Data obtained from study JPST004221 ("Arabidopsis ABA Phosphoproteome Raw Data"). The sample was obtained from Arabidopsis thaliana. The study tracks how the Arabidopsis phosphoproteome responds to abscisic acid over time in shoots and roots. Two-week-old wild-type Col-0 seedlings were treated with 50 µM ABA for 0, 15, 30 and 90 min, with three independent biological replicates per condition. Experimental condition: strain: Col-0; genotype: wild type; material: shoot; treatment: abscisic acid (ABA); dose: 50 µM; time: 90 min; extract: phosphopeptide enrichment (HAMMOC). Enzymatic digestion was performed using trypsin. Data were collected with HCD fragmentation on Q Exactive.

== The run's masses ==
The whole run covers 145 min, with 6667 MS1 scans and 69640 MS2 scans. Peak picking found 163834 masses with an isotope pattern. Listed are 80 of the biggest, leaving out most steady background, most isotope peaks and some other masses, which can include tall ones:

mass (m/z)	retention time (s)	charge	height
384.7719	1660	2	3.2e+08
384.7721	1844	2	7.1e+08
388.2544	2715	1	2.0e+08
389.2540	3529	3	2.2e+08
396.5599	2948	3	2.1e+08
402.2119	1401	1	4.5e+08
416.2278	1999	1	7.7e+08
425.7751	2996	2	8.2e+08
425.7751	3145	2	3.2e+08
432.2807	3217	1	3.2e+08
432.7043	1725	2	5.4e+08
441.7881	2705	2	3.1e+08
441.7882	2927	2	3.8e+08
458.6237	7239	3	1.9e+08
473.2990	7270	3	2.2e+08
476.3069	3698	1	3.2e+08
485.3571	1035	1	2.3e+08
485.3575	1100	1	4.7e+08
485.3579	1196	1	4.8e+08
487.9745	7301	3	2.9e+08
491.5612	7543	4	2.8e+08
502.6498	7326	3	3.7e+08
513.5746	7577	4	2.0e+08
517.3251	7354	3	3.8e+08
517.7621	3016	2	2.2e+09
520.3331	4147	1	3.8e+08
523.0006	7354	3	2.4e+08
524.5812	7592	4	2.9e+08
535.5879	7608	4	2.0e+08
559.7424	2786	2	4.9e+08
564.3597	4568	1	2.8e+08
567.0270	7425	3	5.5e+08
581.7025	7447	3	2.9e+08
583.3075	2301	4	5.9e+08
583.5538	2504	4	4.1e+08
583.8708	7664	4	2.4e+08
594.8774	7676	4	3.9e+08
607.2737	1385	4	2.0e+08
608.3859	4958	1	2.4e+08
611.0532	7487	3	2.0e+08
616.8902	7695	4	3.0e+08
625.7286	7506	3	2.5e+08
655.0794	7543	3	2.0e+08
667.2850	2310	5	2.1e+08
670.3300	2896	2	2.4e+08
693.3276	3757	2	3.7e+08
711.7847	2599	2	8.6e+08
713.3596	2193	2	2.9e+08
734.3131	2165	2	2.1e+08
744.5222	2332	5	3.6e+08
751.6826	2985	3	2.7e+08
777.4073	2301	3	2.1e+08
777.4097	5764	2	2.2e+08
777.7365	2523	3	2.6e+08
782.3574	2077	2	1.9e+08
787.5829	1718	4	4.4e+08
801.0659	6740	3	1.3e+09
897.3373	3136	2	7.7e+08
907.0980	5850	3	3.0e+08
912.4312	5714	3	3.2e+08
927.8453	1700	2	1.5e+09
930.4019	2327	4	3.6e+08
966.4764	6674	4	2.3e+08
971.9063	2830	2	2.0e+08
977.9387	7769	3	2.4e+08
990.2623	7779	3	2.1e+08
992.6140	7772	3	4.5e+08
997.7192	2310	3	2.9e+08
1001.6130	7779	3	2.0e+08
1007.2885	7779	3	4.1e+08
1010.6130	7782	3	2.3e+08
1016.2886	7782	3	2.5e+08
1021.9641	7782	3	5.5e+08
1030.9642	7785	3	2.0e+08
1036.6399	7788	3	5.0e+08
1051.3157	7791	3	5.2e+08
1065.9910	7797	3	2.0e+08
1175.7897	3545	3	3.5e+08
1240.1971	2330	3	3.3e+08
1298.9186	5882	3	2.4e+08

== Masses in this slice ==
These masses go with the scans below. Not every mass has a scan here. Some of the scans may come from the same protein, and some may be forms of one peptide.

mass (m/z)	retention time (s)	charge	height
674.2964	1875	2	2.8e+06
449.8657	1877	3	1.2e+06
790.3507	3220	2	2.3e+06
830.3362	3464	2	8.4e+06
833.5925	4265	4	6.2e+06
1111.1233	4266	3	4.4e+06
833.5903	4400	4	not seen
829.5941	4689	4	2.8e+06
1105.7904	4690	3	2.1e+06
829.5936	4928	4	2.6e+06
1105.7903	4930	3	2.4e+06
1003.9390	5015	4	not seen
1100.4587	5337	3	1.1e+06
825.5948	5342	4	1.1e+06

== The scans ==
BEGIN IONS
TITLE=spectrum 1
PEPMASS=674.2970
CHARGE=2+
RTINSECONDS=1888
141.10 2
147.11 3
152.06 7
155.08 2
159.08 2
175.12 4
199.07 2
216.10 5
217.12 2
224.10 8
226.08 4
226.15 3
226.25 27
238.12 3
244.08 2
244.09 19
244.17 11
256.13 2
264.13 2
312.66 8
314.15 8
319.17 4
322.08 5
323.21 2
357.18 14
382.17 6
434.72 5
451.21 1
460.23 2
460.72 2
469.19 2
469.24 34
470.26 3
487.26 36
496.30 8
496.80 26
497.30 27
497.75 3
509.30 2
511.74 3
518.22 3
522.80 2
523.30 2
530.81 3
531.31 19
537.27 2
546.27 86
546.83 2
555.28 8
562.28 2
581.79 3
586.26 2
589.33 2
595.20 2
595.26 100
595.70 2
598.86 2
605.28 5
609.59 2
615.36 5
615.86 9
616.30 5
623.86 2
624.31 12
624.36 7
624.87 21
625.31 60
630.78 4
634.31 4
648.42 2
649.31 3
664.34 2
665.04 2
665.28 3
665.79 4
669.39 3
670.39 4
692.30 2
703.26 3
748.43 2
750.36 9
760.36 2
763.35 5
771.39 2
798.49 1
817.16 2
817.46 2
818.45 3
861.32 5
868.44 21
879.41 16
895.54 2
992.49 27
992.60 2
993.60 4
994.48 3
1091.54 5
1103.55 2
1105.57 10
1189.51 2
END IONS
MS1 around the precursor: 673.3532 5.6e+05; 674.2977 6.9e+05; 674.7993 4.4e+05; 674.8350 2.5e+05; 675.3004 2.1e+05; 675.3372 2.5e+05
Peak annotations: 175.12 -> y1, 319.17 -> y3, 487.26 -> y5, 312.66 -> y6 2+, 771.39 -> y7, 868.44 -> y8, 434.72 -> y8 2+, 518.22 -> y9 2+, 1189.51 -> y11, 595.26 -> y11 2+, 630.78 -> y12 2+, 159.08 -> b2, 256.13 -> b3, 861.32 -> b8, 469.24 -> y9-H3PO4 2+, 994.48 -> y10-H3PO4, 497.75 -> y10-H3PO4 2+, 1091.54 -> y11-H3PO4, 546.27 -> y11-H3PO4 2+, 586.26 -> y11-H2O 2+, 581.79 -> y12-H3PO4 2+, 238.12 -> b3-H2O, 382.17 -> b5-H3PO4, 763.35 -> b8-H3PO4, 625.31 -> precursor-H3PO4 2+, 665.28 -> precursor-H2O 2+, 665.79 -> precursor-NH3 2+, 155.08 -> internal PG, 216.10 -> internal AGS, 322.08 -> internal PGS[Phospho], 703.26 -> internal PGS[Phospho]PFH
Likeliest peptide: SAPGS[Phospho]PFHPAGSR [confident]

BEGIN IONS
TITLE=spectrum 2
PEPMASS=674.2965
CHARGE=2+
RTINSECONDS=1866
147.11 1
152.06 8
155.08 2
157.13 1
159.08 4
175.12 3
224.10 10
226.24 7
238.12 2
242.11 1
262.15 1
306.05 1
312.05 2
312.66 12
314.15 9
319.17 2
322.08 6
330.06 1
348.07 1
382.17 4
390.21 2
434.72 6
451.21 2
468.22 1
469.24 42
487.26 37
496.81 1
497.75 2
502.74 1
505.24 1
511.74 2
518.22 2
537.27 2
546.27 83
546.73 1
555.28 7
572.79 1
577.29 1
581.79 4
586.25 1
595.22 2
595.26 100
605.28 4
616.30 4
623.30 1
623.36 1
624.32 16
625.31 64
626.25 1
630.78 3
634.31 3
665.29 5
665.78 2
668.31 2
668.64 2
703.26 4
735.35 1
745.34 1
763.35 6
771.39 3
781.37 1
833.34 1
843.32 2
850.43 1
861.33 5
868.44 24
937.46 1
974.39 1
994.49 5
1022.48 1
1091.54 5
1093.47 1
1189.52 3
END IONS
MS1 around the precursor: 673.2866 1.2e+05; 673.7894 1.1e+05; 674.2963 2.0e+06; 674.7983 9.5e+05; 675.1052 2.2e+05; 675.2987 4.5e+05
The same precursor as scan 1 and at about the same time. Shared peaks include scan 1's y6 2+, y7, y8, y8 2+, y9 2+, y11, y11 2+ and y12 2+.
Peak annotations: 175.12 -> y1, 262.15 -> y2, 319.17 -> y3, 390.21 -> y4, 487.26 -> y5, 624.32 -> y6, 312.66 -> y6 2+, 771.39 -> y7, 868.44 -> y8, 434.72 -> y8 2+, 518.22 -> y9 2+, 546.73 -> y10 2+, 1189.52 -> y11, 595.26 -> y11 2+, 630.78 -> y12 2+, 159.08 -> b2, 861.33 -> b8, 850.43 -> y8-H2O, 937.46 -> y9-H3PO4, 469.24 -> y9-H3PO4 2+, 994.49 -> y10-H3PO4, 497.75 -> y10-H3PO4 2+, 1091.54 -> y11-H3PO4, 546.27 -> y11-H3PO4 2+, 586.25 -> y11-H2O 2+, 581.79 -> y12-H3PO4 2+, 238.12 -> b3-H2O, 382.17 -> b5-H3PO4, 763.35 -> b8-H3PO4, 843.32 -> b8-H2O, 833.34 -> a8, 625.31 -> precursor-H3PO4 2+, 665.29 -> precursor-H2O 2+, 665.78 -> precursor-NH3 2+, 155.08 -> internal PG, 322.08 -> internal PGS[Phospho], 703.26 -> internal PGS[Phospho]PFH
Likeliest peptide: SAPGS[Phospho]PFHPAGSR [confident]

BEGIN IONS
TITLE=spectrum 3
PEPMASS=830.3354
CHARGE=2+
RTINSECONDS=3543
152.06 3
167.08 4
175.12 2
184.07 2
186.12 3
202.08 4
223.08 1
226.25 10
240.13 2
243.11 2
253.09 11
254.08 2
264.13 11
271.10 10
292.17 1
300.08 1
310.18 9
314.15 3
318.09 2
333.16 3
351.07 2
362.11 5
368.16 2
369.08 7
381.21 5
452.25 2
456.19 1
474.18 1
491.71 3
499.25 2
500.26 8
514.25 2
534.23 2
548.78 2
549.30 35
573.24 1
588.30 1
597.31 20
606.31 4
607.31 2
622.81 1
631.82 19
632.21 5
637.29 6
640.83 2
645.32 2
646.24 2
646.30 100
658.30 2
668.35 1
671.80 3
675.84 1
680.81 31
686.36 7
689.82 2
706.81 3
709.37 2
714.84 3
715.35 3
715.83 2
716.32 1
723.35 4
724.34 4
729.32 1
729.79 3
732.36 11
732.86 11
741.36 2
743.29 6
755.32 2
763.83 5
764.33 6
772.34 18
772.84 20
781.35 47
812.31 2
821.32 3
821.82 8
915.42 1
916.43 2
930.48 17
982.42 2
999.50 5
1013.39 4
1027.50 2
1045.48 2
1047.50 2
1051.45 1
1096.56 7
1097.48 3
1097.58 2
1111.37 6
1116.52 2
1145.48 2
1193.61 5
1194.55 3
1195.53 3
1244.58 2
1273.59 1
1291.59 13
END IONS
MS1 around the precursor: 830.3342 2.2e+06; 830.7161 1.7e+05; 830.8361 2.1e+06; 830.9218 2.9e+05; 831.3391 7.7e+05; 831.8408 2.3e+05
Peak annotations: 310.18 -> y2, 381.21 -> y3, 452.25 -> y4, 549.30 -> y5, 686.36 -> y6, 930.48 -> y8, 1097.48 -> y9, 1291.59 -> y11, 646.30 -> y11 2+, 729.79 -> y12 2+, 202.08 -> b2, 369.08 -> b3, 1111.37 -> b9, 292.17 -> y2-H2O, 999.50 -> y9-H3PO4, 500.26 -> y9-H3PO4 2+, 1096.56 -> y10-H3PO4, 548.78 -> y10-H3PO4 2+, 1193.61 -> y11-H3PO4, 1273.59 -> y11-H2O, 597.31 -> y11-H3PO4 2+, 637.29 -> y11-H2O 2+, 680.81 -> y12-H3PO4 2+, 184.07 -> b2-H2O, 271.10 -> b3-H3PO4, 351.07 -> b3-H2O, 368.16 -> b4-H3PO4, 632.21 -> b6-H3PO4, 1013.39 -> b9-H3PO4, 781.35 -> precursor-H3PO4 2+, 821.32 -> precursor-H2O 2+, 821.82 -> precursor-NH3 2+, 240.13 -> internal PAA, 362.11 -> internal S[Phospho]PP, 646.24 -> internal PS[Phospho]PFH, 743.29 -> internal PPS[Phospho]PFH
Likeliest peptide: NSS[Phospho]PPS[Phospho]PFHPAAYK [confident]

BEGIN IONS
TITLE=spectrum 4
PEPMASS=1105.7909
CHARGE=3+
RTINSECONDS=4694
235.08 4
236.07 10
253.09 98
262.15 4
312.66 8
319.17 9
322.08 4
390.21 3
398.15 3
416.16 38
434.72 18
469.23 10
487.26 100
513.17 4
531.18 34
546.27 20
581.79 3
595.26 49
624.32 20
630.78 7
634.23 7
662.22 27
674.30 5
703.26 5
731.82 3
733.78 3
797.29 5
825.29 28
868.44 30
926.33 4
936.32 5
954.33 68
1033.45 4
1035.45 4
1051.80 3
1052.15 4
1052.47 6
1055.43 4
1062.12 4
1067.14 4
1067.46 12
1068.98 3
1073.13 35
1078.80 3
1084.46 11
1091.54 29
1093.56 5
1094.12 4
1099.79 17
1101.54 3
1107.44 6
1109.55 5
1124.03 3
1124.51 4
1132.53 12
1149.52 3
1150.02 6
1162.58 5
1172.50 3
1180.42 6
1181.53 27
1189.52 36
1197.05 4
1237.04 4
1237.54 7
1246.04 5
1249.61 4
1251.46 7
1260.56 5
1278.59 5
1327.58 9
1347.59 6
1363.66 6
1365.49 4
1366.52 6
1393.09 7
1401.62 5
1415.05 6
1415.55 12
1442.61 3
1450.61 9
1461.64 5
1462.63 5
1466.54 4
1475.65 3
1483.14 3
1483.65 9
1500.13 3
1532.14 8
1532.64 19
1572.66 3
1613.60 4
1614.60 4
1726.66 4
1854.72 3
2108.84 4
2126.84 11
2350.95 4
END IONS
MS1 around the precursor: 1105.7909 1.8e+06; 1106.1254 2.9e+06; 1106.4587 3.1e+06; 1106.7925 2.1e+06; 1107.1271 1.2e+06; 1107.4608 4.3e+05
Relative to scan 1, the neutral mass is about 1967.77 Da heavier. Recurring here: scan 1's y3, y5, y6 2+, y8, y8 2+, y11, y11 2+ and y12 2+. Moved by the same mass: scan 1's b2 to 2126.84 (b18 here).
Peak annotations: 262.15 -> y2, 319.17 -> y3, 390.21 -> y4, 487.26 -> y5, 624.32 -> y6, 312.66 -> y6 2+, 868.44 -> y8, 434.72 -> y8 2+, 1035.45 -> y9, 1189.52 -> y11, 595.26 -> y11 2+, 1260.56 -> y12, 630.78 -> y12 2+, 1347.59 -> y13, 674.30 -> y13 2+, 1461.64 -> y14, 1181.53 -> y22 2+, 1246.04 -> y23 2+, 1327.58 -> y24 2+, 1393.09 -> y25 2+, 1450.61 -> y26 2+, 1532.14 -> y27 2+, 253.09 -> b2, 416.16 -> b3, 531.18 -> b4, 662.22 -> b5, 825.29 -> b6, 954.33 -> b7, 1180.42 -> b9, 1251.46 -> b10, 1466.54 -> b12, 733.78 -> b12 2+, 1613.60 -> b13, 1726.66 -> b14, 1854.72 -> b15, 2126.84 -> b18, 1415.05 -> b24 2+, 469.23 -> y9-H3PO4 2+, 1091.54 -> y11-H3PO4, 546.27 -> y11-H3PO4 2+, 1162.58 -> y12-H3PO4, 581.79 -> y12-H3PO4 2+, 1249.61 -> y13-H3PO4, 1363.66 -> y14-H3PO4, 1572.66 -> y15-NH3, 1132.53 -> y22-H3PO4 2+, 1149.52 -> y22-CH4SO 2+, 1197.05 -> y23-H3PO4 2+, 1237.04 -> y23-H2O 2+, 1237.54 -> y23-NH3 2+, 1278.59 -> y24-H3PO4 2+, 1401.62 -> y26-H3PO4 2+, 1483.14 -> y27-H3PO4 2+, 1500.13 -> y27-CH4SO 2+, 235.08 -> b2-H2O, 398.15 -> b3-H2O, 513.17 -> b4-H2O, 936.32 -> b7-H2O, 2108.84 -> b18-H2O, 634.23 -> a5, 797.29 -> a6, 926.33 -> a7, 1073.13 -> precursor-H3PO4 3+, 1084.46 -> precursor-CH4SO 3+, 1099.79 -> precursor-H2O 3+, 322.08 -> internal PGS[Phospho], 703.26 -> internal PGS[Phospho]PFH, 1150.02 -> y22-CH4SO 2+ 13C, 1415.55 -> b24 2+ 13C, 1483.65 -> y27-H3PO4 2+ 13C, 1532.64 -> y27 2+ 13C, 1614.60 -> b13 13C
Likeliest peptide: DHYDMYEPEANTM[Oxidation]LQNSAPGS[Phospho]PFHPAGSR [confident]

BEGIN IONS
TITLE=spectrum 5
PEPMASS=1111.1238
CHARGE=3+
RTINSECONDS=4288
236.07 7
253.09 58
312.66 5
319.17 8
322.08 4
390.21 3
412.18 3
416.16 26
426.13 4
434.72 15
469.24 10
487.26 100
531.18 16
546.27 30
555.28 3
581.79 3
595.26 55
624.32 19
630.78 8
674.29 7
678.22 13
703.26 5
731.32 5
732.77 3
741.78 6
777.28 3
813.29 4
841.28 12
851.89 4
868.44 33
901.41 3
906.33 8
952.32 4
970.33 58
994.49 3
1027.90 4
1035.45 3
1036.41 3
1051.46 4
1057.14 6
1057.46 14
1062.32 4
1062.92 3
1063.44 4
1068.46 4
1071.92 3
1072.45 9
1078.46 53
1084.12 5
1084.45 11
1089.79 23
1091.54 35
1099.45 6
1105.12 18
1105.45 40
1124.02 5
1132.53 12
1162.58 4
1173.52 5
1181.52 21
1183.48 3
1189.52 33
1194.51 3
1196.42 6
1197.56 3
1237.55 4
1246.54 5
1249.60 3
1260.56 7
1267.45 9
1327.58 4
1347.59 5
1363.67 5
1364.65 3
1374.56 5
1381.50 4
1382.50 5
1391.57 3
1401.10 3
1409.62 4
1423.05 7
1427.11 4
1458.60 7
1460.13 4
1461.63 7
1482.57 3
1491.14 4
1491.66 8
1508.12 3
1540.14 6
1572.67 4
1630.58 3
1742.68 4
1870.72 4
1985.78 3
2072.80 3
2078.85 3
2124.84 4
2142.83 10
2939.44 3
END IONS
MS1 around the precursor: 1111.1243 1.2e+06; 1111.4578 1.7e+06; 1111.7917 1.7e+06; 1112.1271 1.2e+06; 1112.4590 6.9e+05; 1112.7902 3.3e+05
Against scan 4, this peptide measures about 16.00 Da heavier. The peaks in common include that scan's y11 2+, y12, y12 2+, y13, y13 2+, y14, y22 2+ and y24 2+. Shifted by that mass: scan 4's b5 to 678.22, b6 to 841.28, b7 to 970.33, b9 to 1196.42, b10 to 1267.45.
Peak annotations: 319.17 -> y3, 390.21 -> y4, 487.26 -> y5, 624.32 -> y6, 312.66 -> y6 2+, 868.44 -> y8, 434.72 -> y8 2+, 1035.45 -> y9, 1189.52 -> y11, 595.26 -> y11 2+, 1260.56 -> y12, 630.78 -> y12 2+, 1347.59 -> y13, 674.29 -> y13 2+, 1461.63 -> y14, 731.32 -> y14 2+, 851.89 -> y16 2+, 1068.46 -> y20 2+, 1181.52 -> y22 2+, 1327.58 -> y24 2+, 1401.10 -> y25 2+, 1458.60 -> y26 2+, 1540.14 -> y27 2+, 253.09 -> b2, 416.16 -> b3, 531.18 -> b4, 678.22 -> b5, 841.28 -> b6, 970.33 -> b7, 1196.42 -> b9, 1267.45 -> b10, 1381.50 -> b11, 741.78 -> b12 2+, 1870.72 -> b15, 1036.41 -> b17 2+, 2142.83 -> b18, 1071.92 -> b18 2+, 1423.05 -> b24 2+, 469.24 -> y9-H3PO4 2+, 994.49 -> y10-H3PO4, 1091.54 -> y11-H3PO4, 546.27 -> y11-H3PO4 2+, 1162.58 -> y12-H3PO4, 581.79 -> y12-H3PO4 2+, 1249.60 -> y13-H3PO4, 1572.67 -> y15-NH3, 1132.53 -> y22-H3PO4 2+, 1409.62 -> y26-H3PO4 2+, 1491.14 -> y27-H3PO4 2+, 777.28 -> b6-CH4SO, 906.33 -> b7-CH4SO, 952.32 -> b7-H2O, 732.77 -> b12-H2O 2+, 2078.85 -> b18-CH4SO, 2124.84 -> b18-H2O, 1062.92 -> b18-H2O 2+, 1183.48 -> b21-H3PO4 2+, 813.29 -> a6, 1078.46 -> precursor-H3PO4 3+, 1089.79 -> precursor-CH4SO 3+, 1105.12 -> precursor-H2O 3+, 1105.45 -> precursor-NH3 3+, 322.08 -> internal PGS[Phospho], 412.18 -> internal PEAN, 426.13 -> internal YDM[Oxidation], 703.26 -> internal PGS[Phospho]PFH, 1382.50 -> b11 13C
Likeliest peptide: DHYDM[Oxidation]YEPEANTM[Oxidation]LQNSAPGS[Phospho]PFHPAGSR [confident]

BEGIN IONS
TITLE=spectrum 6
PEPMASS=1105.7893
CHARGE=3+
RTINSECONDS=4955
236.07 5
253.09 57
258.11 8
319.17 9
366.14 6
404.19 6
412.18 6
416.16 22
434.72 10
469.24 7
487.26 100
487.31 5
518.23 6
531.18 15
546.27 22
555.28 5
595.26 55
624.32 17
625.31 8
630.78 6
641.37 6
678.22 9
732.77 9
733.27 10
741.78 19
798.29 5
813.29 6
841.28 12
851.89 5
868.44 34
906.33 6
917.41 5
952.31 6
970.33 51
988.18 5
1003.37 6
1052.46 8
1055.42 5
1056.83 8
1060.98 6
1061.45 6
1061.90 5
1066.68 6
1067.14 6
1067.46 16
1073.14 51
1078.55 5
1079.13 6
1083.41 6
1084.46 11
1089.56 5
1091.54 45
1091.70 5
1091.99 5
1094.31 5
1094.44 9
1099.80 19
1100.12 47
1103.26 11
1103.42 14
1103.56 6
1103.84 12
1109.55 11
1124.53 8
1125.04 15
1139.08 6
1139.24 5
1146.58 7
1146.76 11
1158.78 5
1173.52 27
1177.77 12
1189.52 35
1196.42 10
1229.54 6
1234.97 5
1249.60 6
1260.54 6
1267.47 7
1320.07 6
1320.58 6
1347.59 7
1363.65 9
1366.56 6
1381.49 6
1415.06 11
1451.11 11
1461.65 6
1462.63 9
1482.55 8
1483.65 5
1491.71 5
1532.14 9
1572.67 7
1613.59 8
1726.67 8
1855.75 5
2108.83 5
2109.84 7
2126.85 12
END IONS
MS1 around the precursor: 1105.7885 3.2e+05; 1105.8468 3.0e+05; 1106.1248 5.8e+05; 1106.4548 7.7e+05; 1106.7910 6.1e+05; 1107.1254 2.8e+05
The same precursor as scan 4, but 4 min later. A modification may sit on another residue here, which would move the fragments between the two sites. Shared peaks include scan 4's y8 2+, y11, y11 2+, y12, y12 2+, y13, y14 and y27 2+.
Peak annotations: 319.17 -> y3, 487.26 -> y5, 624.32 -> y6, 868.44 -> y8, 434.72 -> y8 2+, 518.23 -> y9 2+, 1189.52 -> y11, 595.26 -> y11 2+, 1260.54 -> y12, 630.78 -> y12 2+, 1347.59 -> y13, 1461.65 -> y14, 851.89 -> y16 2+, 917.41 -> y17 2+, 1173.52 -> y22 2+, 1532.14 -> y27 2+, 253.09 -> b2, 416.16 -> b3, 531.18 -> b4, 678.22 -> b5, 841.28 -> b6, 970.33 -> b7, 1196.42 -> b9, 1267.47 -> b10, 1381.49 -> b11, 1482.55 -> b12, 741.78 -> b12 2+, 1613.59 -> b13, 1726.67 -> b14, 2126.85 -> b18, 1415.06 -> b24 2+, 469.24 -> y9-H3PO4 2+, 1091.54 -> y11-H3PO4, 546.27 -> y11-H3PO4 2+, 1249.60 -> y13-H3PO4, 625.31 -> y13-H3PO4 2+, 1363.65 -> y14-H3PO4, 1491.71 -> y15-H3PO4, 1572.67 -> y15-NH3, 1124.53 -> y22-H3PO4 2+, 1229.54 -> y23-NH3 2+, 906.33 -> b7-CH4SO, 952.31 -> b7-H2O, 732.77 -> b12-H2O 2+, 733.27 -> b12-NH3 2+, 798.29 -> b13-H2O 2+, 2108.83 -> b18-H2O, 2109.84 -> b18-NH3, 1055.42 -> b18-NH3 2+, 813.29 -> a6, 1073.14 -> precursor-H3PO4 3+, 1084.46 -> precursor-CH4SO 3+, 1099.80 -> precursor-H2O 3+, 1100.12 -> precursor-NH3 3+, 412.18 -> internal PEAN, 1125.04 -> y22-H3PO4 2+ 13C
Likeliest peptide: DHYDM[Oxidation]YEPEANTMLQNSAPGS[Phospho]PFHPAGSR [confident]

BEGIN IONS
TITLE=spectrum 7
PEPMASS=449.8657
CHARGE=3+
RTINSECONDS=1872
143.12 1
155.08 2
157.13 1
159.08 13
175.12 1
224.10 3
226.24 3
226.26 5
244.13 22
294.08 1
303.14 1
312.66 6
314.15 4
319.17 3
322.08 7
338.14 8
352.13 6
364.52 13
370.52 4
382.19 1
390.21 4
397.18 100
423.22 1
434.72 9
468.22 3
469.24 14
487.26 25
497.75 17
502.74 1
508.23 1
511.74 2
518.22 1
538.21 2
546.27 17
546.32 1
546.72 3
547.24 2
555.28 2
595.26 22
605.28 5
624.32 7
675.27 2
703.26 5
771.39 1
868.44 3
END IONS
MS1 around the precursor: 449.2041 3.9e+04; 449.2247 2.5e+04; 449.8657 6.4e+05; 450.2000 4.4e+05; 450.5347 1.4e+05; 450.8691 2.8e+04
The same neutral mass as scan 2, in a different charge state and at about the same time. Recurring here: scan 2's y5, y6, y6 2+, y7, y8, y8 2+, y9 2+ and y11 2+.
Peak annotations: 175.12 -> y1, 319.17 -> y3, 390.21 -> y4, 487.26 -> y5, 244.13 -> y5 2+, 624.32 -> y6, 312.66 -> y6 2+, 771.39 -> y7, 868.44 -> y8, 434.72 -> y8 2+, 518.22 -> y9 2+, 595.26 -> y11 2+, 397.18 -> y11 3+, 159.08 -> b2, 469.24 -> y9-H3PO4 2+, 497.75 -> y10-H3PO4 2+, 546.27 -> y11-H3PO4 2+, 155.08 -> internal PG, 322.08 -> internal PGS[Phospho], 382.19 -> internal PFH, 703.26 -> internal PGS[Phospho]PFH
Likeliest peptide: SAPGS[Phospho]PFHPAGSR [confident]

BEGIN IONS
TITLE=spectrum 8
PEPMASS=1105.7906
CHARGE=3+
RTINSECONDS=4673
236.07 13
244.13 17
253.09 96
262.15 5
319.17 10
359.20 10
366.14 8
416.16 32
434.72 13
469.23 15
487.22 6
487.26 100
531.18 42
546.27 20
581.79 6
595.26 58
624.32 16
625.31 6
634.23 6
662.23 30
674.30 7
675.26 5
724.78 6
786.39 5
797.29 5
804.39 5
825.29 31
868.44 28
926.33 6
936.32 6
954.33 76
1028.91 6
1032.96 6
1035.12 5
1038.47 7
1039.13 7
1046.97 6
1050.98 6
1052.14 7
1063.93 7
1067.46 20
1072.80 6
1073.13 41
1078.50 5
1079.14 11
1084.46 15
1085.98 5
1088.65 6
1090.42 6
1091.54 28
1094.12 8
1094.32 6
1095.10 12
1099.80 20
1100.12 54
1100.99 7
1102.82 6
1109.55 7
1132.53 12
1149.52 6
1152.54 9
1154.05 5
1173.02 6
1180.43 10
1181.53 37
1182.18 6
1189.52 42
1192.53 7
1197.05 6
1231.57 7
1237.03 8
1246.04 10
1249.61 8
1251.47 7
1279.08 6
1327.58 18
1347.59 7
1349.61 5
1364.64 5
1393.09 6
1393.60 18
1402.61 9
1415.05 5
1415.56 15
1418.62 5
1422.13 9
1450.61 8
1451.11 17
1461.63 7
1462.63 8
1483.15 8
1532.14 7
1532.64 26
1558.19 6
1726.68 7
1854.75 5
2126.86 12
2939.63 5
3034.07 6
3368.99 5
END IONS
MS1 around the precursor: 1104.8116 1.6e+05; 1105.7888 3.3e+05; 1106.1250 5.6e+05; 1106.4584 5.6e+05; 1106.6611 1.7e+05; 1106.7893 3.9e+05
Same precursor as scan 4 and at about the same time. Shared peaks include scan 4's y13 2+, y14, y22 2+, y23 2+, y24 2+, y25 2+, y26 2+ and y27 2+.
Peak annotations: 262.15 -> y2, 319.17 -> y3, 487.26 -> y5, 624.32 -> y6, 868.44 -> y8, 434.72 -> y8 2+, 1189.52 -> y11, 595.26 -> y11 2+, 1347.59 -> y13, 674.30 -> y13 2+, 1461.63 -> y14, 1032.96 -> y19 2+, 1181.53 -> y22 2+, 1246.04 -> y23 2+, 1327.58 -> y24 2+, 1393.09 -> y25 2+, 1450.61 -> y26 2+, 1532.14 -> y27 2+, 1067.46 -> y28 3+, 253.09 -> b2, 416.16 -> b3, 531.18 -> b4, 662.23 -> b5, 825.29 -> b6, 954.33 -> b7, 1180.43 -> b9, 1251.47 -> b10, 1726.68 -> b14, 1854.75 -> b15, 2126.86 -> b18, 1063.93 -> b18 2+, 1415.05 -> b24 2+, 469.23 -> y9-H3PO4 2+, 1091.54 -> y11-H3PO4, 546.27 -> y11-H3PO4 2+, 581.79 -> y12-H3PO4 2+, 1249.61 -> y13-H3PO4, 625.31 -> y13-H3PO4 2+, 1132.53 -> y22-H3PO4 2+, 1149.52 -> y22-CH4SO 2+, 1173.02 -> y22-NH3 2+, 1197.05 -> y23-H3PO4 2+, 1237.03 -> y23-H2O 2+, 1418.62 -> y26-CH4SO 2+, 1483.15 -> y27-H3PO4 2+, 936.32 -> b7-H2O, 724.78 -> b12-H2O 2+, 634.23 -> a5, 797.29 -> a6, 1073.13 -> precursor-H3PO4 3+, 1084.46 -> precursor-CH4SO 3+, 1100.12 -> precursor-NH3 3+, 1393.60 -> y25 2+ 13C, 1415.56 -> b24 2+ 13C, 1451.11 -> y26 2+ 13C, 1462.63 -> y14 13C
Likeliest peptide: DHYDMYEPEANTM[Oxidation]LQNSAPGS[Phospho]PFHPAGSR [confident]

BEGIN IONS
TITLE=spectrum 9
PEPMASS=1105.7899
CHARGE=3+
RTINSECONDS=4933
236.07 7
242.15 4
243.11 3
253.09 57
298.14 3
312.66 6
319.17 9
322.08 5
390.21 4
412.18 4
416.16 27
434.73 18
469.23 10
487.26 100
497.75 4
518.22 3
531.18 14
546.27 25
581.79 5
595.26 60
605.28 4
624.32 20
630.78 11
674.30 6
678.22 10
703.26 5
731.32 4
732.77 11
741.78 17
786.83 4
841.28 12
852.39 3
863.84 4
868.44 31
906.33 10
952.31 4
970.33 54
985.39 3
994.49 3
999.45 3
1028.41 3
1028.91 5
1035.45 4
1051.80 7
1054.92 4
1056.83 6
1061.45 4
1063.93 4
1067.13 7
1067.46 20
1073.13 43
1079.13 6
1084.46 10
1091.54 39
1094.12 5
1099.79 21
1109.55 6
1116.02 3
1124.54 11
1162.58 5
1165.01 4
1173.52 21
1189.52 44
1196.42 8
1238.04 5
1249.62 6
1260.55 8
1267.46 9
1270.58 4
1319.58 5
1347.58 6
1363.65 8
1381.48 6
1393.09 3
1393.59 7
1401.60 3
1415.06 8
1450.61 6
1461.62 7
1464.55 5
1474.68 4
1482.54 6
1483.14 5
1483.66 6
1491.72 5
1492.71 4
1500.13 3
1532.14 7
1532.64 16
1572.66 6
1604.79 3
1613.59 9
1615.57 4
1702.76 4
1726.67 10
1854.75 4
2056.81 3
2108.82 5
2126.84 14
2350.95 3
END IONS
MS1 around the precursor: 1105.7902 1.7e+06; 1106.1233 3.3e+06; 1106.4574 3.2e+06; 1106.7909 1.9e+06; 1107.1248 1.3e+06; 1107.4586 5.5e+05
The same precursor as scan 6 and at about the same time. The peaks in common include scan 6's y11, y11 2+, y12, y12 2+, y13, y14, y22 2+ and y27 2+.
Peak annotations: 319.17 -> y3, 390.21 -> y4, 487.26 -> y5, 624.32 -> y6, 312.66 -> y6 2+, 868.44 -> y8, 434.73 -> y8 2+, 1035.45 -> y9, 518.22 -> y9 2+, 1189.52 -> y11, 595.26 -> y11 2+, 1260.55 -> y12, 630.78 -> y12 2+, 1347.58 -> y13, 674.30 -> y13 2+, 1461.62 -> y14, 731.32 -> y14 2+, 1702.76 -> y16, 1173.52 -> y22 2+, 1238.04 -> y23 2+, 1319.58 -> y24 2+, 1393.09 -> y25 2+, 1450.61 -> y26 2+, 1532.14 -> y27 2+, 253.09 -> b2, 416.16 -> b3, 531.18 -> b4, 678.22 -> b5, 841.28 -> b6, 970.33 -> b7, 1196.42 -> b9, 1267.46 -> b10, 1482.54 -> b12, 741.78 -> b12 2+, 1613.59 -> b13, 1726.67 -> b14, 863.84 -> b14 2+, 1854.75 -> b15, 1028.41 -> b17 2+, 2126.84 -> b18, 1063.93 -> b18 2+, 1415.06 -> b24 2+, 469.23 -> y9-H3PO4 2+, 994.49 -> y10-H3PO4, 497.75 -> y10-H3PO4 2+, 1091.54 -> y11-H3PO4, 546.27 -> y11-H3PO4 2+, 1162.58 -> y12-H3PO4, 581.79 -> y12-H3PO4 2+, 1249.62 -> y13-H3PO4, 1363.65 -> y14-H3PO4, 1572.66 -> y15-NH3, 786.83 -> y15-NH3 2+, 1604.79 -> y16-H3PO4, 1124.54 -> y22-H3PO4 2+, 1165.01 -> y22-NH3 2+, 1270.58 -> y24-H3PO4 2+, 1483.14 -> y27-H3PO4 2+, 1500.13 -> y27-CH4SO 2+, 906.33 -> b7-CH4SO, 952.31 -> b7-H2O, 1464.55 -> b12-H2O, 732.77 -> b12-H2O 2+, 2108.82 -> b18-H2O, 1054.92 -> b18-H2O 2+, 1073.13 -> precursor-H3PO4 3+, 1084.46 -> precursor-CH4SO 3+, 1099.79 -> precursor-H2O 3+, 242.15 -> internal LQ, 243.11 -> internal QN, 298.14 -> internal PEA, 322.08 -> internal PGS[Phospho], 412.18 -> internal PEAN, 703.26 -> internal PGS[Phospho]PFH, 1028.91 -> b17 2+ 13C, 1393.59 -> y25 2+ 13C, 1532.64 -> y27 2+ 13C
Likeliest peptide: DHYDM[Oxidation]YEPEANTMLQNSAPGS[Phospho]PFHPAGSR [confident]

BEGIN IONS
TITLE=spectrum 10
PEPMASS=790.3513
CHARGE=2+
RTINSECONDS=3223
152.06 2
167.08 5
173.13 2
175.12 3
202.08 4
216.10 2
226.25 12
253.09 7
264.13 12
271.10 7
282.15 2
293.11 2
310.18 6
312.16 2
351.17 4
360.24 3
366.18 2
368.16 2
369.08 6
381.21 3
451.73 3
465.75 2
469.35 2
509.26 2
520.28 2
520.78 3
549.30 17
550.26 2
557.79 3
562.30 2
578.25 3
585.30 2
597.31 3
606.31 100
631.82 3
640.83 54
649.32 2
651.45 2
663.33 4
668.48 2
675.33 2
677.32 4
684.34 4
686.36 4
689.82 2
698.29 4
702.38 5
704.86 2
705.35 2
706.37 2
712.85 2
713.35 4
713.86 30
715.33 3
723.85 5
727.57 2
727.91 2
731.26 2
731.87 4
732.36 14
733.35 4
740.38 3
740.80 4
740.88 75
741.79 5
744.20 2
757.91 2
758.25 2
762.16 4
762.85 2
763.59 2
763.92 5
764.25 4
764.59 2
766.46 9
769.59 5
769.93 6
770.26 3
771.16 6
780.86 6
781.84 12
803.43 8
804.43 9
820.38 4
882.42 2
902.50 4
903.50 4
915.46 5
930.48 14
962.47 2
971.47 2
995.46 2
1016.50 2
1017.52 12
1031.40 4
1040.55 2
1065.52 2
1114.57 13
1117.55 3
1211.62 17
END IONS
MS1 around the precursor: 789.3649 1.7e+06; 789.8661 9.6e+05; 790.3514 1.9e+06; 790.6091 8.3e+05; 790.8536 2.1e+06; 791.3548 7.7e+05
Against scan 3, this peptide measures about 79.97 Da lighter. Shared peaks include that scan's b2, b3, y2, y3, y5, y6 and y8. Moved by the same mass, divided by the ion's charge: that scan's b9 to 1031.40, y9 to 1017.52, y11 to 1211.62, y11 2+ to 606.31, y12 2+ to 689.82.
Peak annotations: 310.18 -> y2, 381.21 -> y3, 549.30 -> y5, 686.36 -> y6, 930.48 -> y8, 465.75 -> y8 2+, 1017.52 -> y9, 509.26 -> y9 2+, 1114.57 -> y10, 557.79 -> y10 2+, 1211.62 -> y11, 606.31 -> y11 2+, 689.82 -> y12 2+, 202.08 -> b2, 369.08 -> b3, 1031.40 -> b9, 597.31 -> y11-H2O 2+, 640.83 -> y12-H3PO4 2+, 684.34 -> y13-H3PO4 2+, 271.10 -> b3-H3PO4, 368.16 -> b4-H3PO4, 781.84 -> precursor-NH3 2+, 264.13 -> internal PPS-H2O, 282.15 -> internal PPS, 663.33 -> internal PPSPFH
Likeliest peptide: NSS[Phospho]PPSPFHPAAYK [confident]

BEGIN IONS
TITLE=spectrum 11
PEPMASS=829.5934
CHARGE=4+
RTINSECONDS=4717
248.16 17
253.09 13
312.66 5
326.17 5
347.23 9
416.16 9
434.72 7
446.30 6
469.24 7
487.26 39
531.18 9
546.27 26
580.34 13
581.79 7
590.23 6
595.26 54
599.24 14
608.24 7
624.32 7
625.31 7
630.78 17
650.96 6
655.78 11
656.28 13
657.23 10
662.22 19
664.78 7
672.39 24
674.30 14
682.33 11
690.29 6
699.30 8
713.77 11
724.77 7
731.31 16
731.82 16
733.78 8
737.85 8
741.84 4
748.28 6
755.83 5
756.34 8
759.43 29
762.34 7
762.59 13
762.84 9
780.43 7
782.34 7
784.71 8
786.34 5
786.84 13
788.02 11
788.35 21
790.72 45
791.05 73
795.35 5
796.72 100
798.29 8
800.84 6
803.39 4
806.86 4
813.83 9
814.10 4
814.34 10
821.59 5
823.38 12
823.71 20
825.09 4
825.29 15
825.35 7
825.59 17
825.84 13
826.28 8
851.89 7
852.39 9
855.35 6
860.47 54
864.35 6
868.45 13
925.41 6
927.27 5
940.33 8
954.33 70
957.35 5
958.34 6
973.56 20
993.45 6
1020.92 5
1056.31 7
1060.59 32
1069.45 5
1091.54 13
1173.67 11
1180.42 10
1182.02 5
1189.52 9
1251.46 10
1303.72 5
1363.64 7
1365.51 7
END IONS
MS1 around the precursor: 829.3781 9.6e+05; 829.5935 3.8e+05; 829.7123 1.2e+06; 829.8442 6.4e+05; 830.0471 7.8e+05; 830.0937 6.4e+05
Same neutral mass as scan 6, in a different charge state, but 4 min earlier. A modification may sit on another residue here, which would move the fragments between the two sites. Recurring here: scan 6's y5, y6, y8, y8 2+, y11, y11 2+, y12 2+ and y16 2+.
Peak annotations: 487.26 -> y5, 624.32 -> y6, 312.66 -> y6 2+, 868.45 -> y8, 434.72 -> y8 2+, 1189.52 -> y11, 595.26 -> y11 2+, 630.78 -> y12 2+, 674.30 -> y13 2+, 731.31 -> y14 2+, 795.35 -> y15 2+, 851.89 -> y16 2+, 925.41 -> y17 2+, 650.96 -> y18 3+, 788.02 -> y22 3+, 800.84 -> y28 4+, 253.09 -> b2, 416.16 -> b3, 531.18 -> b4, 662.22 -> b5, 825.29 -> b6, 954.33 -> b7, 1180.42 -> b9, 1251.46 -> b10, 1365.51 -> b11, 733.78 -> b12 2+, 469.24 -> y9-H3PO4 2+, 1091.54 -> y11-H3PO4, 546.27 -> y11-H3PO4 2+, 581.79 -> y12-H3PO4 2+, 625.31 -> y13-H3PO4 2+, 1363.64 -> y14-H3PO4, 682.33 -> y14-H3PO4 2+, 786.34 -> y15-H2O 2+, 786.84 -> y15-NH3 2+, 724.77 -> b12-H2O 2+, 798.29 -> b13-H2O 2+, 825.09 -> precursor-H2O 4+, 731.82 -> y14 2+ 13C, 788.35 -> y22 3+ 13C, 852.39 -> y16 2+ 13C
Likeliest peptide: DHYDMYEPEANTM[Oxidation]LQNSAPGS[Phospho]PFHPAGSR [confident]

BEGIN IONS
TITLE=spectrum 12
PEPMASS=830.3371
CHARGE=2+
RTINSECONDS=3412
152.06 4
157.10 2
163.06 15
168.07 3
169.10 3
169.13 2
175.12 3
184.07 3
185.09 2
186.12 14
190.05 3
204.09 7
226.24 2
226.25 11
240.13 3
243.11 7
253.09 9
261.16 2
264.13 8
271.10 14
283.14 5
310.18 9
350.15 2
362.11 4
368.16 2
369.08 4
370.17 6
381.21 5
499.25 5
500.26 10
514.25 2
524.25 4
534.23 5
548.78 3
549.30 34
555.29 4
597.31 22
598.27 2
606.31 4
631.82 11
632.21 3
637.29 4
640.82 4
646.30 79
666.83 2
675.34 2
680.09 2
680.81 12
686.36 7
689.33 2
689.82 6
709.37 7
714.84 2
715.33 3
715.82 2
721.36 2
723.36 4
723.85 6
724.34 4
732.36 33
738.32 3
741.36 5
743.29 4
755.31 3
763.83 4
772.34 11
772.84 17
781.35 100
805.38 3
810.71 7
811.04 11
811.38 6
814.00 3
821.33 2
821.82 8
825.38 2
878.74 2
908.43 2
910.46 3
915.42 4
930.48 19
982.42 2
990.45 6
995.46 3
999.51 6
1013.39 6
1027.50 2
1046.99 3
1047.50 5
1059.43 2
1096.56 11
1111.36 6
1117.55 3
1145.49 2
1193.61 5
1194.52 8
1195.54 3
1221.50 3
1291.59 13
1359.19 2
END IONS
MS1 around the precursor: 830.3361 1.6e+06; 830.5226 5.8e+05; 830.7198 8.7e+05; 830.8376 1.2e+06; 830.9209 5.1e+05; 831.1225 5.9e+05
Same precursor as scan 3, but 2 min earlier. A modification may sit on another residue here, which would move the fragments between the two sites. Recurring here: that scan's b9, y2, y3, y5, y6, y8, y11 and y11 2+.
Peak annotations: 310.18 -> y2, 381.21 -> y3, 549.30 -> y5, 686.36 -> y6, 930.48 -> y8, 1291.59 -> y11, 646.30 -> y11 2+, 689.82 -> y12 2+, 369.08 -> b3, 1111.36 -> b9, 999.51 -> y9-H3PO4, 500.26 -> y9-H3PO4 2+, 1096.56 -> y10-H3PO4, 548.78 -> y10-H3PO4 2+, 1193.61 -> y11-H3PO4, 597.31 -> y11-H3PO4 2+, 637.29 -> y11-H2O 2+, 640.82 -> y12-H3PO4 2+, 680.81 -> y12-H2O 2+, 184.07 -> b2-H3PO4, 271.10 -> b3-H3PO4, 368.16 -> b4-H3PO4, 632.21 -> b6-H3PO4, 1013.39 -> b9-H3PO4, 781.35 -> precursor-H3PO4 2+, 821.33 -> precursor-H2O 2+, 821.82 -> precursor-NH3 2+, 157.10 -> internal SP-CO, 169.10 -> internal PA, 185.09 -> internal SP, 240.13 -> internal PAA, 362.11 -> internal PPS[Phospho], 743.29 -> internal PPS[Phospho]PFH
Likeliest peptide: NS[Phospho]SPPS[Phospho]PFHPAAYK [possible]; NSS[Phospho]PPS[Phospho]PFHPAAYK [unlikely]

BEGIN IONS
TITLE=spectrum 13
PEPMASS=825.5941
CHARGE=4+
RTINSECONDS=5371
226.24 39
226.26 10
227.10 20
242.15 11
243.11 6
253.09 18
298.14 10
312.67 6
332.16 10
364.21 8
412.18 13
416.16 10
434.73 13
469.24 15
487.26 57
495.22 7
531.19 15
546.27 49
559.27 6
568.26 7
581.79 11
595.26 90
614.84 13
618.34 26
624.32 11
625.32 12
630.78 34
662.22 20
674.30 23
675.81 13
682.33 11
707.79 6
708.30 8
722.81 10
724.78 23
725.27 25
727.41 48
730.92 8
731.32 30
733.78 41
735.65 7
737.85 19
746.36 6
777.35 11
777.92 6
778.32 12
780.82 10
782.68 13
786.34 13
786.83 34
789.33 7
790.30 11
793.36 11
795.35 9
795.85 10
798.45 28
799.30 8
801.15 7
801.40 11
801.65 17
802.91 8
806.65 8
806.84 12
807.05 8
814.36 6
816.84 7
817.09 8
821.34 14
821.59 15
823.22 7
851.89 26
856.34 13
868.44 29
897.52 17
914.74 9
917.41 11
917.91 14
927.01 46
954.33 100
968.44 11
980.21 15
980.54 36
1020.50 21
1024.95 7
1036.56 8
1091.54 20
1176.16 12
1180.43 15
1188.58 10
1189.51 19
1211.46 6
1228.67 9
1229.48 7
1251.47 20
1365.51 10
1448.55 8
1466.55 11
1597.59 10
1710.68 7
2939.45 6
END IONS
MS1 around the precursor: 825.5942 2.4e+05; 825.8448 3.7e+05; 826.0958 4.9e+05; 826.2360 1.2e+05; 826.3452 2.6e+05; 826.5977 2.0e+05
Against scan 11, this peptide measures about 16.00 Da lighter. Shared peaks include that scan's y8 2+, y11, y11 2+, y12 2+, y13 2+, y14 2+, y15 2+ and y16 2+. Moved by the same mass, divided by the ion's charge: scan 11's y17 2+ to 917.41, y22 3+ to 782.68.
Peak annotations: 487.26 -> y5, 624.32 -> y6, 312.67 -> y6 2+, 868.44 -> y8, 434.73 -> y8 2+, 1189.51 -> y11, 595.26 -> y11 2+, 630.78 -> y12 2+, 674.30 -> y13 2+, 731.32 -> y14 2+, 795.35 -> y15 2+, 851.89 -> y16 2+, 568.26 -> y16 3+, 917.41 -> y17 2+, 1024.95 -> y19 2+, 782.68 -> y22 3+, 253.09 -> b2, 416.16 -> b3, 531.19 -> b4, 662.22 -> b5, 954.33 -> b7, 1180.43 -> b9, 1251.47 -> b10, 1365.51 -> b11, 1466.55 -> b12, 733.78 -> b12 2+, 1597.59 -> b13, 799.30 -> b13 2+, 1710.68 -> b14, 469.24 -> y9-H3PO4 2+, 1091.54 -> y11-H3PO4, 546.27 -> y11-H3PO4 2+, 581.79 -> y12-H3PO4 2+, 682.33 -> y14-H3PO4 2+, 722.81 -> y14-NH3 2+, 746.36 -> y15-H3PO4 2+, 786.34 -> y15-H2O 2+, 786.83 -> y15-NH3 2+, 802.91 -> y16-H3PO4 2+, 1448.55 -> b12-H2O, 724.78 -> b12-H2O 2+, 725.27 -> b12-NH3 2+, 790.30 -> b13-H2O 2+, 821.34 -> precursor-NH3 4+, 227.10 -> internal EP, 242.15 -> internal LQ, 243.11 -> internal QN, 298.14 -> internal PEA, 412.18 -> internal PEAN, 795.85 -> y15 2+ 13C, 821.59 -> precursor-NH3 4+ 13C, 917.91 -> y17 2+ 13C
Likeliest peptide: DHYDMYEPEANTMLQNSAPGS[Phospho]PFHPAGSR [confident]

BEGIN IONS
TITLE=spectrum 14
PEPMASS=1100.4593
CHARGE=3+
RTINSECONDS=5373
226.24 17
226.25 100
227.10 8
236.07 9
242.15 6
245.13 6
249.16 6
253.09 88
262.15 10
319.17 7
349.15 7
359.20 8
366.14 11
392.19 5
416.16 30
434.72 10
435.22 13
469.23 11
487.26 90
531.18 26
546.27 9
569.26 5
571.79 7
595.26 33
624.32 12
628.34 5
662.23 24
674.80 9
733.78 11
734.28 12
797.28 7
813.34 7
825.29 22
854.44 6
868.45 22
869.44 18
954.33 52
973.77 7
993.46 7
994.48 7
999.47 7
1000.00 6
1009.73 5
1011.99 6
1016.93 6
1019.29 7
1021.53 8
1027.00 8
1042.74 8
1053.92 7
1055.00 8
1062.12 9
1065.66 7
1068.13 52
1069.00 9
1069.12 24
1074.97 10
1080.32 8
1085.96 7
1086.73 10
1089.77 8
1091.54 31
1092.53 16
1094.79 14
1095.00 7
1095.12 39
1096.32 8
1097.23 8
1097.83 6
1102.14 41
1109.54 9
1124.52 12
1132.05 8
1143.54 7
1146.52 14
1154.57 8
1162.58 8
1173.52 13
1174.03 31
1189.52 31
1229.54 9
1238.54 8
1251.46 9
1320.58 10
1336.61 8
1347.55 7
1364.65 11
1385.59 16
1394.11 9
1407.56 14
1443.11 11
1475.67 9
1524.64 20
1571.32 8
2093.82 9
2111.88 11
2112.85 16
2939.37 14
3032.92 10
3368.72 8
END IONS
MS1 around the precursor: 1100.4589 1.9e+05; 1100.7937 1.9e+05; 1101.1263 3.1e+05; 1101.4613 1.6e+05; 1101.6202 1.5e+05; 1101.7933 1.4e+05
Same neutral mass as scan 13, in a different charge state and at about the same time. Recurring here: that scan's b10, b12 2+, y5, y6, y8, y8 2+, y11 and y11 2+.
Peak annotations: 262.15 -> y2, 319.17 -> y3, 487.26 -> y5, 624.32 -> y6, 868.45 -> y8, 434.72 -> y8 2+, 1189.52 -> y11, 595.26 -> y11 2+, 1173.52 -> y22 2+, 1062.12 -> y28 3+, 253.09 -> b2, 416.16 -> b3, 531.18 -> b4, 662.23 -> b5, 825.29 -> b6, 954.33 -> b7, 1251.46 -> b10, 733.78 -> b12 2+, 469.23 -> y9-H3PO4 2+, 994.48 -> y10-H3PO4, 1091.54 -> y11-H3PO4, 546.27 -> y11-H3PO4 2+, 1162.58 -> y12-H3PO4, 1124.52 -> y22-H3PO4 2+, 2093.82 -> b18-NH3, 1094.79 -> precursor-NH3 3+, 227.10 -> internal EP, 242.15 -> internal LQ, 245.13 -> internal ML, 734.28 -> b12 2+ 13C, 1095.12 -> precursor-NH3 3+ 13C
Likeliest peptide: DHYDMYEPEANTMLQNSAPGS[Phospho]PFHPAGSR [confident]

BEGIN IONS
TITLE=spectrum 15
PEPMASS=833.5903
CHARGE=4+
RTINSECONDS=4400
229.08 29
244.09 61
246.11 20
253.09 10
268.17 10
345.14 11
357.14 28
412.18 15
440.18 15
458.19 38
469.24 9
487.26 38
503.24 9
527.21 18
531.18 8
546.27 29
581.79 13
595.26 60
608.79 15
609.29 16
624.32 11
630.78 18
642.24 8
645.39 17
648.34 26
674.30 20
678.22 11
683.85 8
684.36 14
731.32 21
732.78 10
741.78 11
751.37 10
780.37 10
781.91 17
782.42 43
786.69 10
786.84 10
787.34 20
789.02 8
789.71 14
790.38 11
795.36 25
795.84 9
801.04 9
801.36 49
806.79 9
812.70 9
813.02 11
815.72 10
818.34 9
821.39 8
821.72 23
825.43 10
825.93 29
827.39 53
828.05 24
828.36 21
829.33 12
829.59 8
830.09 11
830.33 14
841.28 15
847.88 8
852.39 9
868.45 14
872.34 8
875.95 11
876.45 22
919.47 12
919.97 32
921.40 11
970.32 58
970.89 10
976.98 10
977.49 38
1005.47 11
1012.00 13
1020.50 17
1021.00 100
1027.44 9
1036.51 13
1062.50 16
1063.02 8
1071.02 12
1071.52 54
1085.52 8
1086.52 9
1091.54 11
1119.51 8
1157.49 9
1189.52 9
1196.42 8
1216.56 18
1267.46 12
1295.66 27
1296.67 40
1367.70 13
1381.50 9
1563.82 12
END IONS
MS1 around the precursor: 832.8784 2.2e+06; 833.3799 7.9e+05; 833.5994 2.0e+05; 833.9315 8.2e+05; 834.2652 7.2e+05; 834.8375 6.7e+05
Same neutral mass as scan 5, in a different charge state, but 2 min later. Shared peaks include scan 5's y5, y6, y8, y11, y11 2+, y12 2+, y13 2+ and y14 2+.
Peak annotations: 487.26 -> y5, 624.32 -> y6, 868.45 -> y8, 1189.52 -> y11, 595.26 -> y11 2+, 630.78 -> y12 2+, 674.30 -> y13 2+, 731.32 -> y14 2+, 253.09 -> b2, 531.18 -> b4, 678.22 -> b5, 841.28 -> b6, 970.32 -> b7, 1196.42 -> b9, 1267.46 -> b10, 1381.50 -> b11, 741.78 -> b12 2+, 469.24 -> y9-H3PO4 2+, 1091.54 -> y11-H3PO4, 546.27 -> y11-H3PO4 2+, 581.79 -> y12-H3PO4 2+, 786.84 -> y15-NH3 2+, 732.78 -> b12-H2O 2+, 829.33 -> precursor-NH3 4+, 412.18 -> internal PEAN, 787.34 -> y15-NH3 2+ 13C
Likeliest peptide: DHYDM[Oxidation]YEPEANTM[Oxidation]LQNSAPGS[Phospho]PFHPAGSR [confident]

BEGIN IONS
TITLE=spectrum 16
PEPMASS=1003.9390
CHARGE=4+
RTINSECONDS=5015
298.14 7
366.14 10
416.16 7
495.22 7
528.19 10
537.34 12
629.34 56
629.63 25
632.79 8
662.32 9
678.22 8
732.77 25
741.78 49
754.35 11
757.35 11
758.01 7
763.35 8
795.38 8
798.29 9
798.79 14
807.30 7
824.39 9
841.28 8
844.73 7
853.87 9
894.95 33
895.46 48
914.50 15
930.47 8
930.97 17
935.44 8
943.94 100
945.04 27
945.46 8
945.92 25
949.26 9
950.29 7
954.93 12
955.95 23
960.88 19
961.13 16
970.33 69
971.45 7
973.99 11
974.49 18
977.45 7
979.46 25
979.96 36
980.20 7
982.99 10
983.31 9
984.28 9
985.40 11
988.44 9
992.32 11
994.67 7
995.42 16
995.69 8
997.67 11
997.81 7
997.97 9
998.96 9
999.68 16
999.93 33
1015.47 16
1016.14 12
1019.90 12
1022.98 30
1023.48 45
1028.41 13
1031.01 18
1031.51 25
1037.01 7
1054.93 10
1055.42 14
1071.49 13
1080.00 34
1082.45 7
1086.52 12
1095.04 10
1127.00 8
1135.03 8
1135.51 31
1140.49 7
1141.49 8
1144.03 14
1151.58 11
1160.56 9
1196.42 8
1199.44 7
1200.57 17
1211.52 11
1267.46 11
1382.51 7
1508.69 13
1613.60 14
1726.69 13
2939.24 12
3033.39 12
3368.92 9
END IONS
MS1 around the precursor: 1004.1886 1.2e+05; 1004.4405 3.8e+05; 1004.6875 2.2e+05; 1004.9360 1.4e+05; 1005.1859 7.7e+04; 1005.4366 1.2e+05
Compared with scan 5, the neutral mass is about 681.38 Da heavier. Shared peaks include that scan's b3, b5, b6, b7, b9, b10 and b12 2+.
Peak annotations: 629.34 -> y5, 632.79 -> y11 2+, 943.94 -> y17 2+, 629.63 -> y17 3+, 979.46 -> y18 2+, 1022.98 -> y19 2+, 1080.00 -> y20 2+, 1144.03 -> y21 2+, 1200.57 -> y22 2+, 416.16 -> b3, 678.22 -> b5, 841.28 -> b6, 970.33 -> b7, 1196.42 -> b9, 1267.46 -> b10, 741.78 -> b12 2+, 1613.60 -> b13, 807.30 -> b13 2+, 1726.69 -> b14, 1028.41 -> b17 2+, 894.95 -> y17-H3PO4 2+, 930.47 -> y18-H3PO4 2+, 973.99 -> y19-H3PO4 2+, 1031.01 -> y20-H3PO4 2+, 1071.49 -> y20-NH3 2+, 1095.04 -> y21-H3PO4 2+, 1135.03 -> y21-H2O 2+, 1135.51 -> y21-NH3 2+, 1151.58 -> y22-H3PO4 2+, 732.77 -> b12-H2O 2+, 798.29 -> b13-H2O 2+, 798.79 -> b13-NH3 2+, 1019.90 -> b17-NH3 2+, 1054.93 -> b18-H2O 2+, 1055.42 -> b18-NH3 2+, 999.68 -> precursor-NH3 4+, 298.14 -> internal PEA, 895.46 -> y17-H3PO4 2+ 13C, 930.97 -> y18-H3PO4 2+ 13C, 974.49 -> y19-H3PO4 2+ 13C, 979.96 -> y18 2+ 13C, 999.93 -> precursor-NH3 4+ 13C, 1023.48 -> y19 2+ 13C, 1031.51 -> y20-H3PO4 2+ 13C
Likeliest peptide: DHYDM[Oxidation]YEPEANTMLQNSAPGSPFHPAGSRS[Phospho]PPPYR [likely]; DHYDM[Oxidation]YEPEANTMLQNSAPGSPFHPAGS[Phospho]RSPPPYR [unlikely]; DHYDM[Oxidation]YEPEANTMLQNSAPGS[Phospho]PFHPAGSRSPPPYR [unlikely]

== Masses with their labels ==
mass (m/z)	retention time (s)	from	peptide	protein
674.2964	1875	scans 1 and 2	SAPGS[Phospho]PFHPAGSR	Phospholipase-like protein (PEARLI 4) family protein (A0A1P8B5D8)
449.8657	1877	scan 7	SAPGS[Phospho]PFHPAGSR	Phospholipase-like protein (PEARLI 4) family protein (A0A1P8B5D8)
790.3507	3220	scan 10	NSS[Phospho]PPSPFHPAAYK	Phospholipase-like protein (PEARLI 4) family protein (A0A1P8B5D8)
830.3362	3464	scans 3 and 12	NSS[Phospho]PPS[Phospho]PFHPAAYK	Phospholipase-like protein (PEARLI 4) family protein (A0A1P8B5D8)
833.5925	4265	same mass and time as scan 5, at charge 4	DHYDM[Oxidation]YEPEANTM[Oxidation]LQNSAPGS[Phospho]PFHPAGSR	Phospholipase-like protein (PEARLI 4) family protein (A0A1P8B5D8)
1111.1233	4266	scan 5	DHYDM[Oxidation]YEPEANTM[Oxidation]LQNSAPGS[Phospho]PFHPAGSR	Phospholipase-like protein (PEARLI 4) family protein (A0A1P8B5D8)
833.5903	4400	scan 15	DHYDM[Oxidation]YEPEANTM[Oxidation]LQNSAPGS[Phospho]PFHPAGSR	Phospholipase-like protein (PEARLI 4) family protein (A0A1P8B5D8)
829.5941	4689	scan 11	DHYDMYEPEANTM[Oxidation]LQNSAPGS[Phospho]PFHPAGSR	Phospholipase-like protein (PEARLI 4) family protein (A0A1P8B5D8)
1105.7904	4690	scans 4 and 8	DHYDMYEPEANTM[Oxidation]LQNSAPGS[Phospho]PFHPAGSR	Phospholipase-like protein (PEARLI 4) family protein (A0A1P8B5D8)
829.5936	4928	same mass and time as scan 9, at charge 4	DHYDM[Oxidation]YEPEANTMLQNSAPGS[Phospho]PFHPAGSR	Phospholipase-like protein (PEARLI 4) family protein (A0A1P8B5D8)
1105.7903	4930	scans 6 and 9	DHYDM[Oxidation]YEPEANTMLQNSAPGS[Phospho]PFHPAGSR	Phospholipase-like protein (PEARLI 4) family protein (A0A1P8B5D8)
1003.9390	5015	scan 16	DHYDM[Oxidation]YEPEANTMLQNSAPGSPFHPAGSRS[Phospho]PPPYR (site uncertain)	Phospholipase-like protein (PEARLI 4) family protein (A0A1P8B5D8)
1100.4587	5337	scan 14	DHYDMYEPEANTMLQNSAPGS[Phospho]PFHPAGSR	Phospholipase-like protein (PEARLI 4) family protein (A0A1P8B5D8)
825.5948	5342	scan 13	DHYDMYEPEANTMLQNSAPGS[Phospho]PFHPAGSR	Phospholipase-like protein (PEARLI 4) family protein (A0A1P8B5D8)

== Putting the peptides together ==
- Scans 1, 2, 3, 4, 5, 6, 7, 8, 9, 10, 11, 12, 13, 14, 15 and 16: 4 peptides of Phospholipase-like protein (PEARLI 4) family protein (At4g38550, A0A1P8B5D8). These scans cover residues 174-208 and 235-248 of its 649 residues.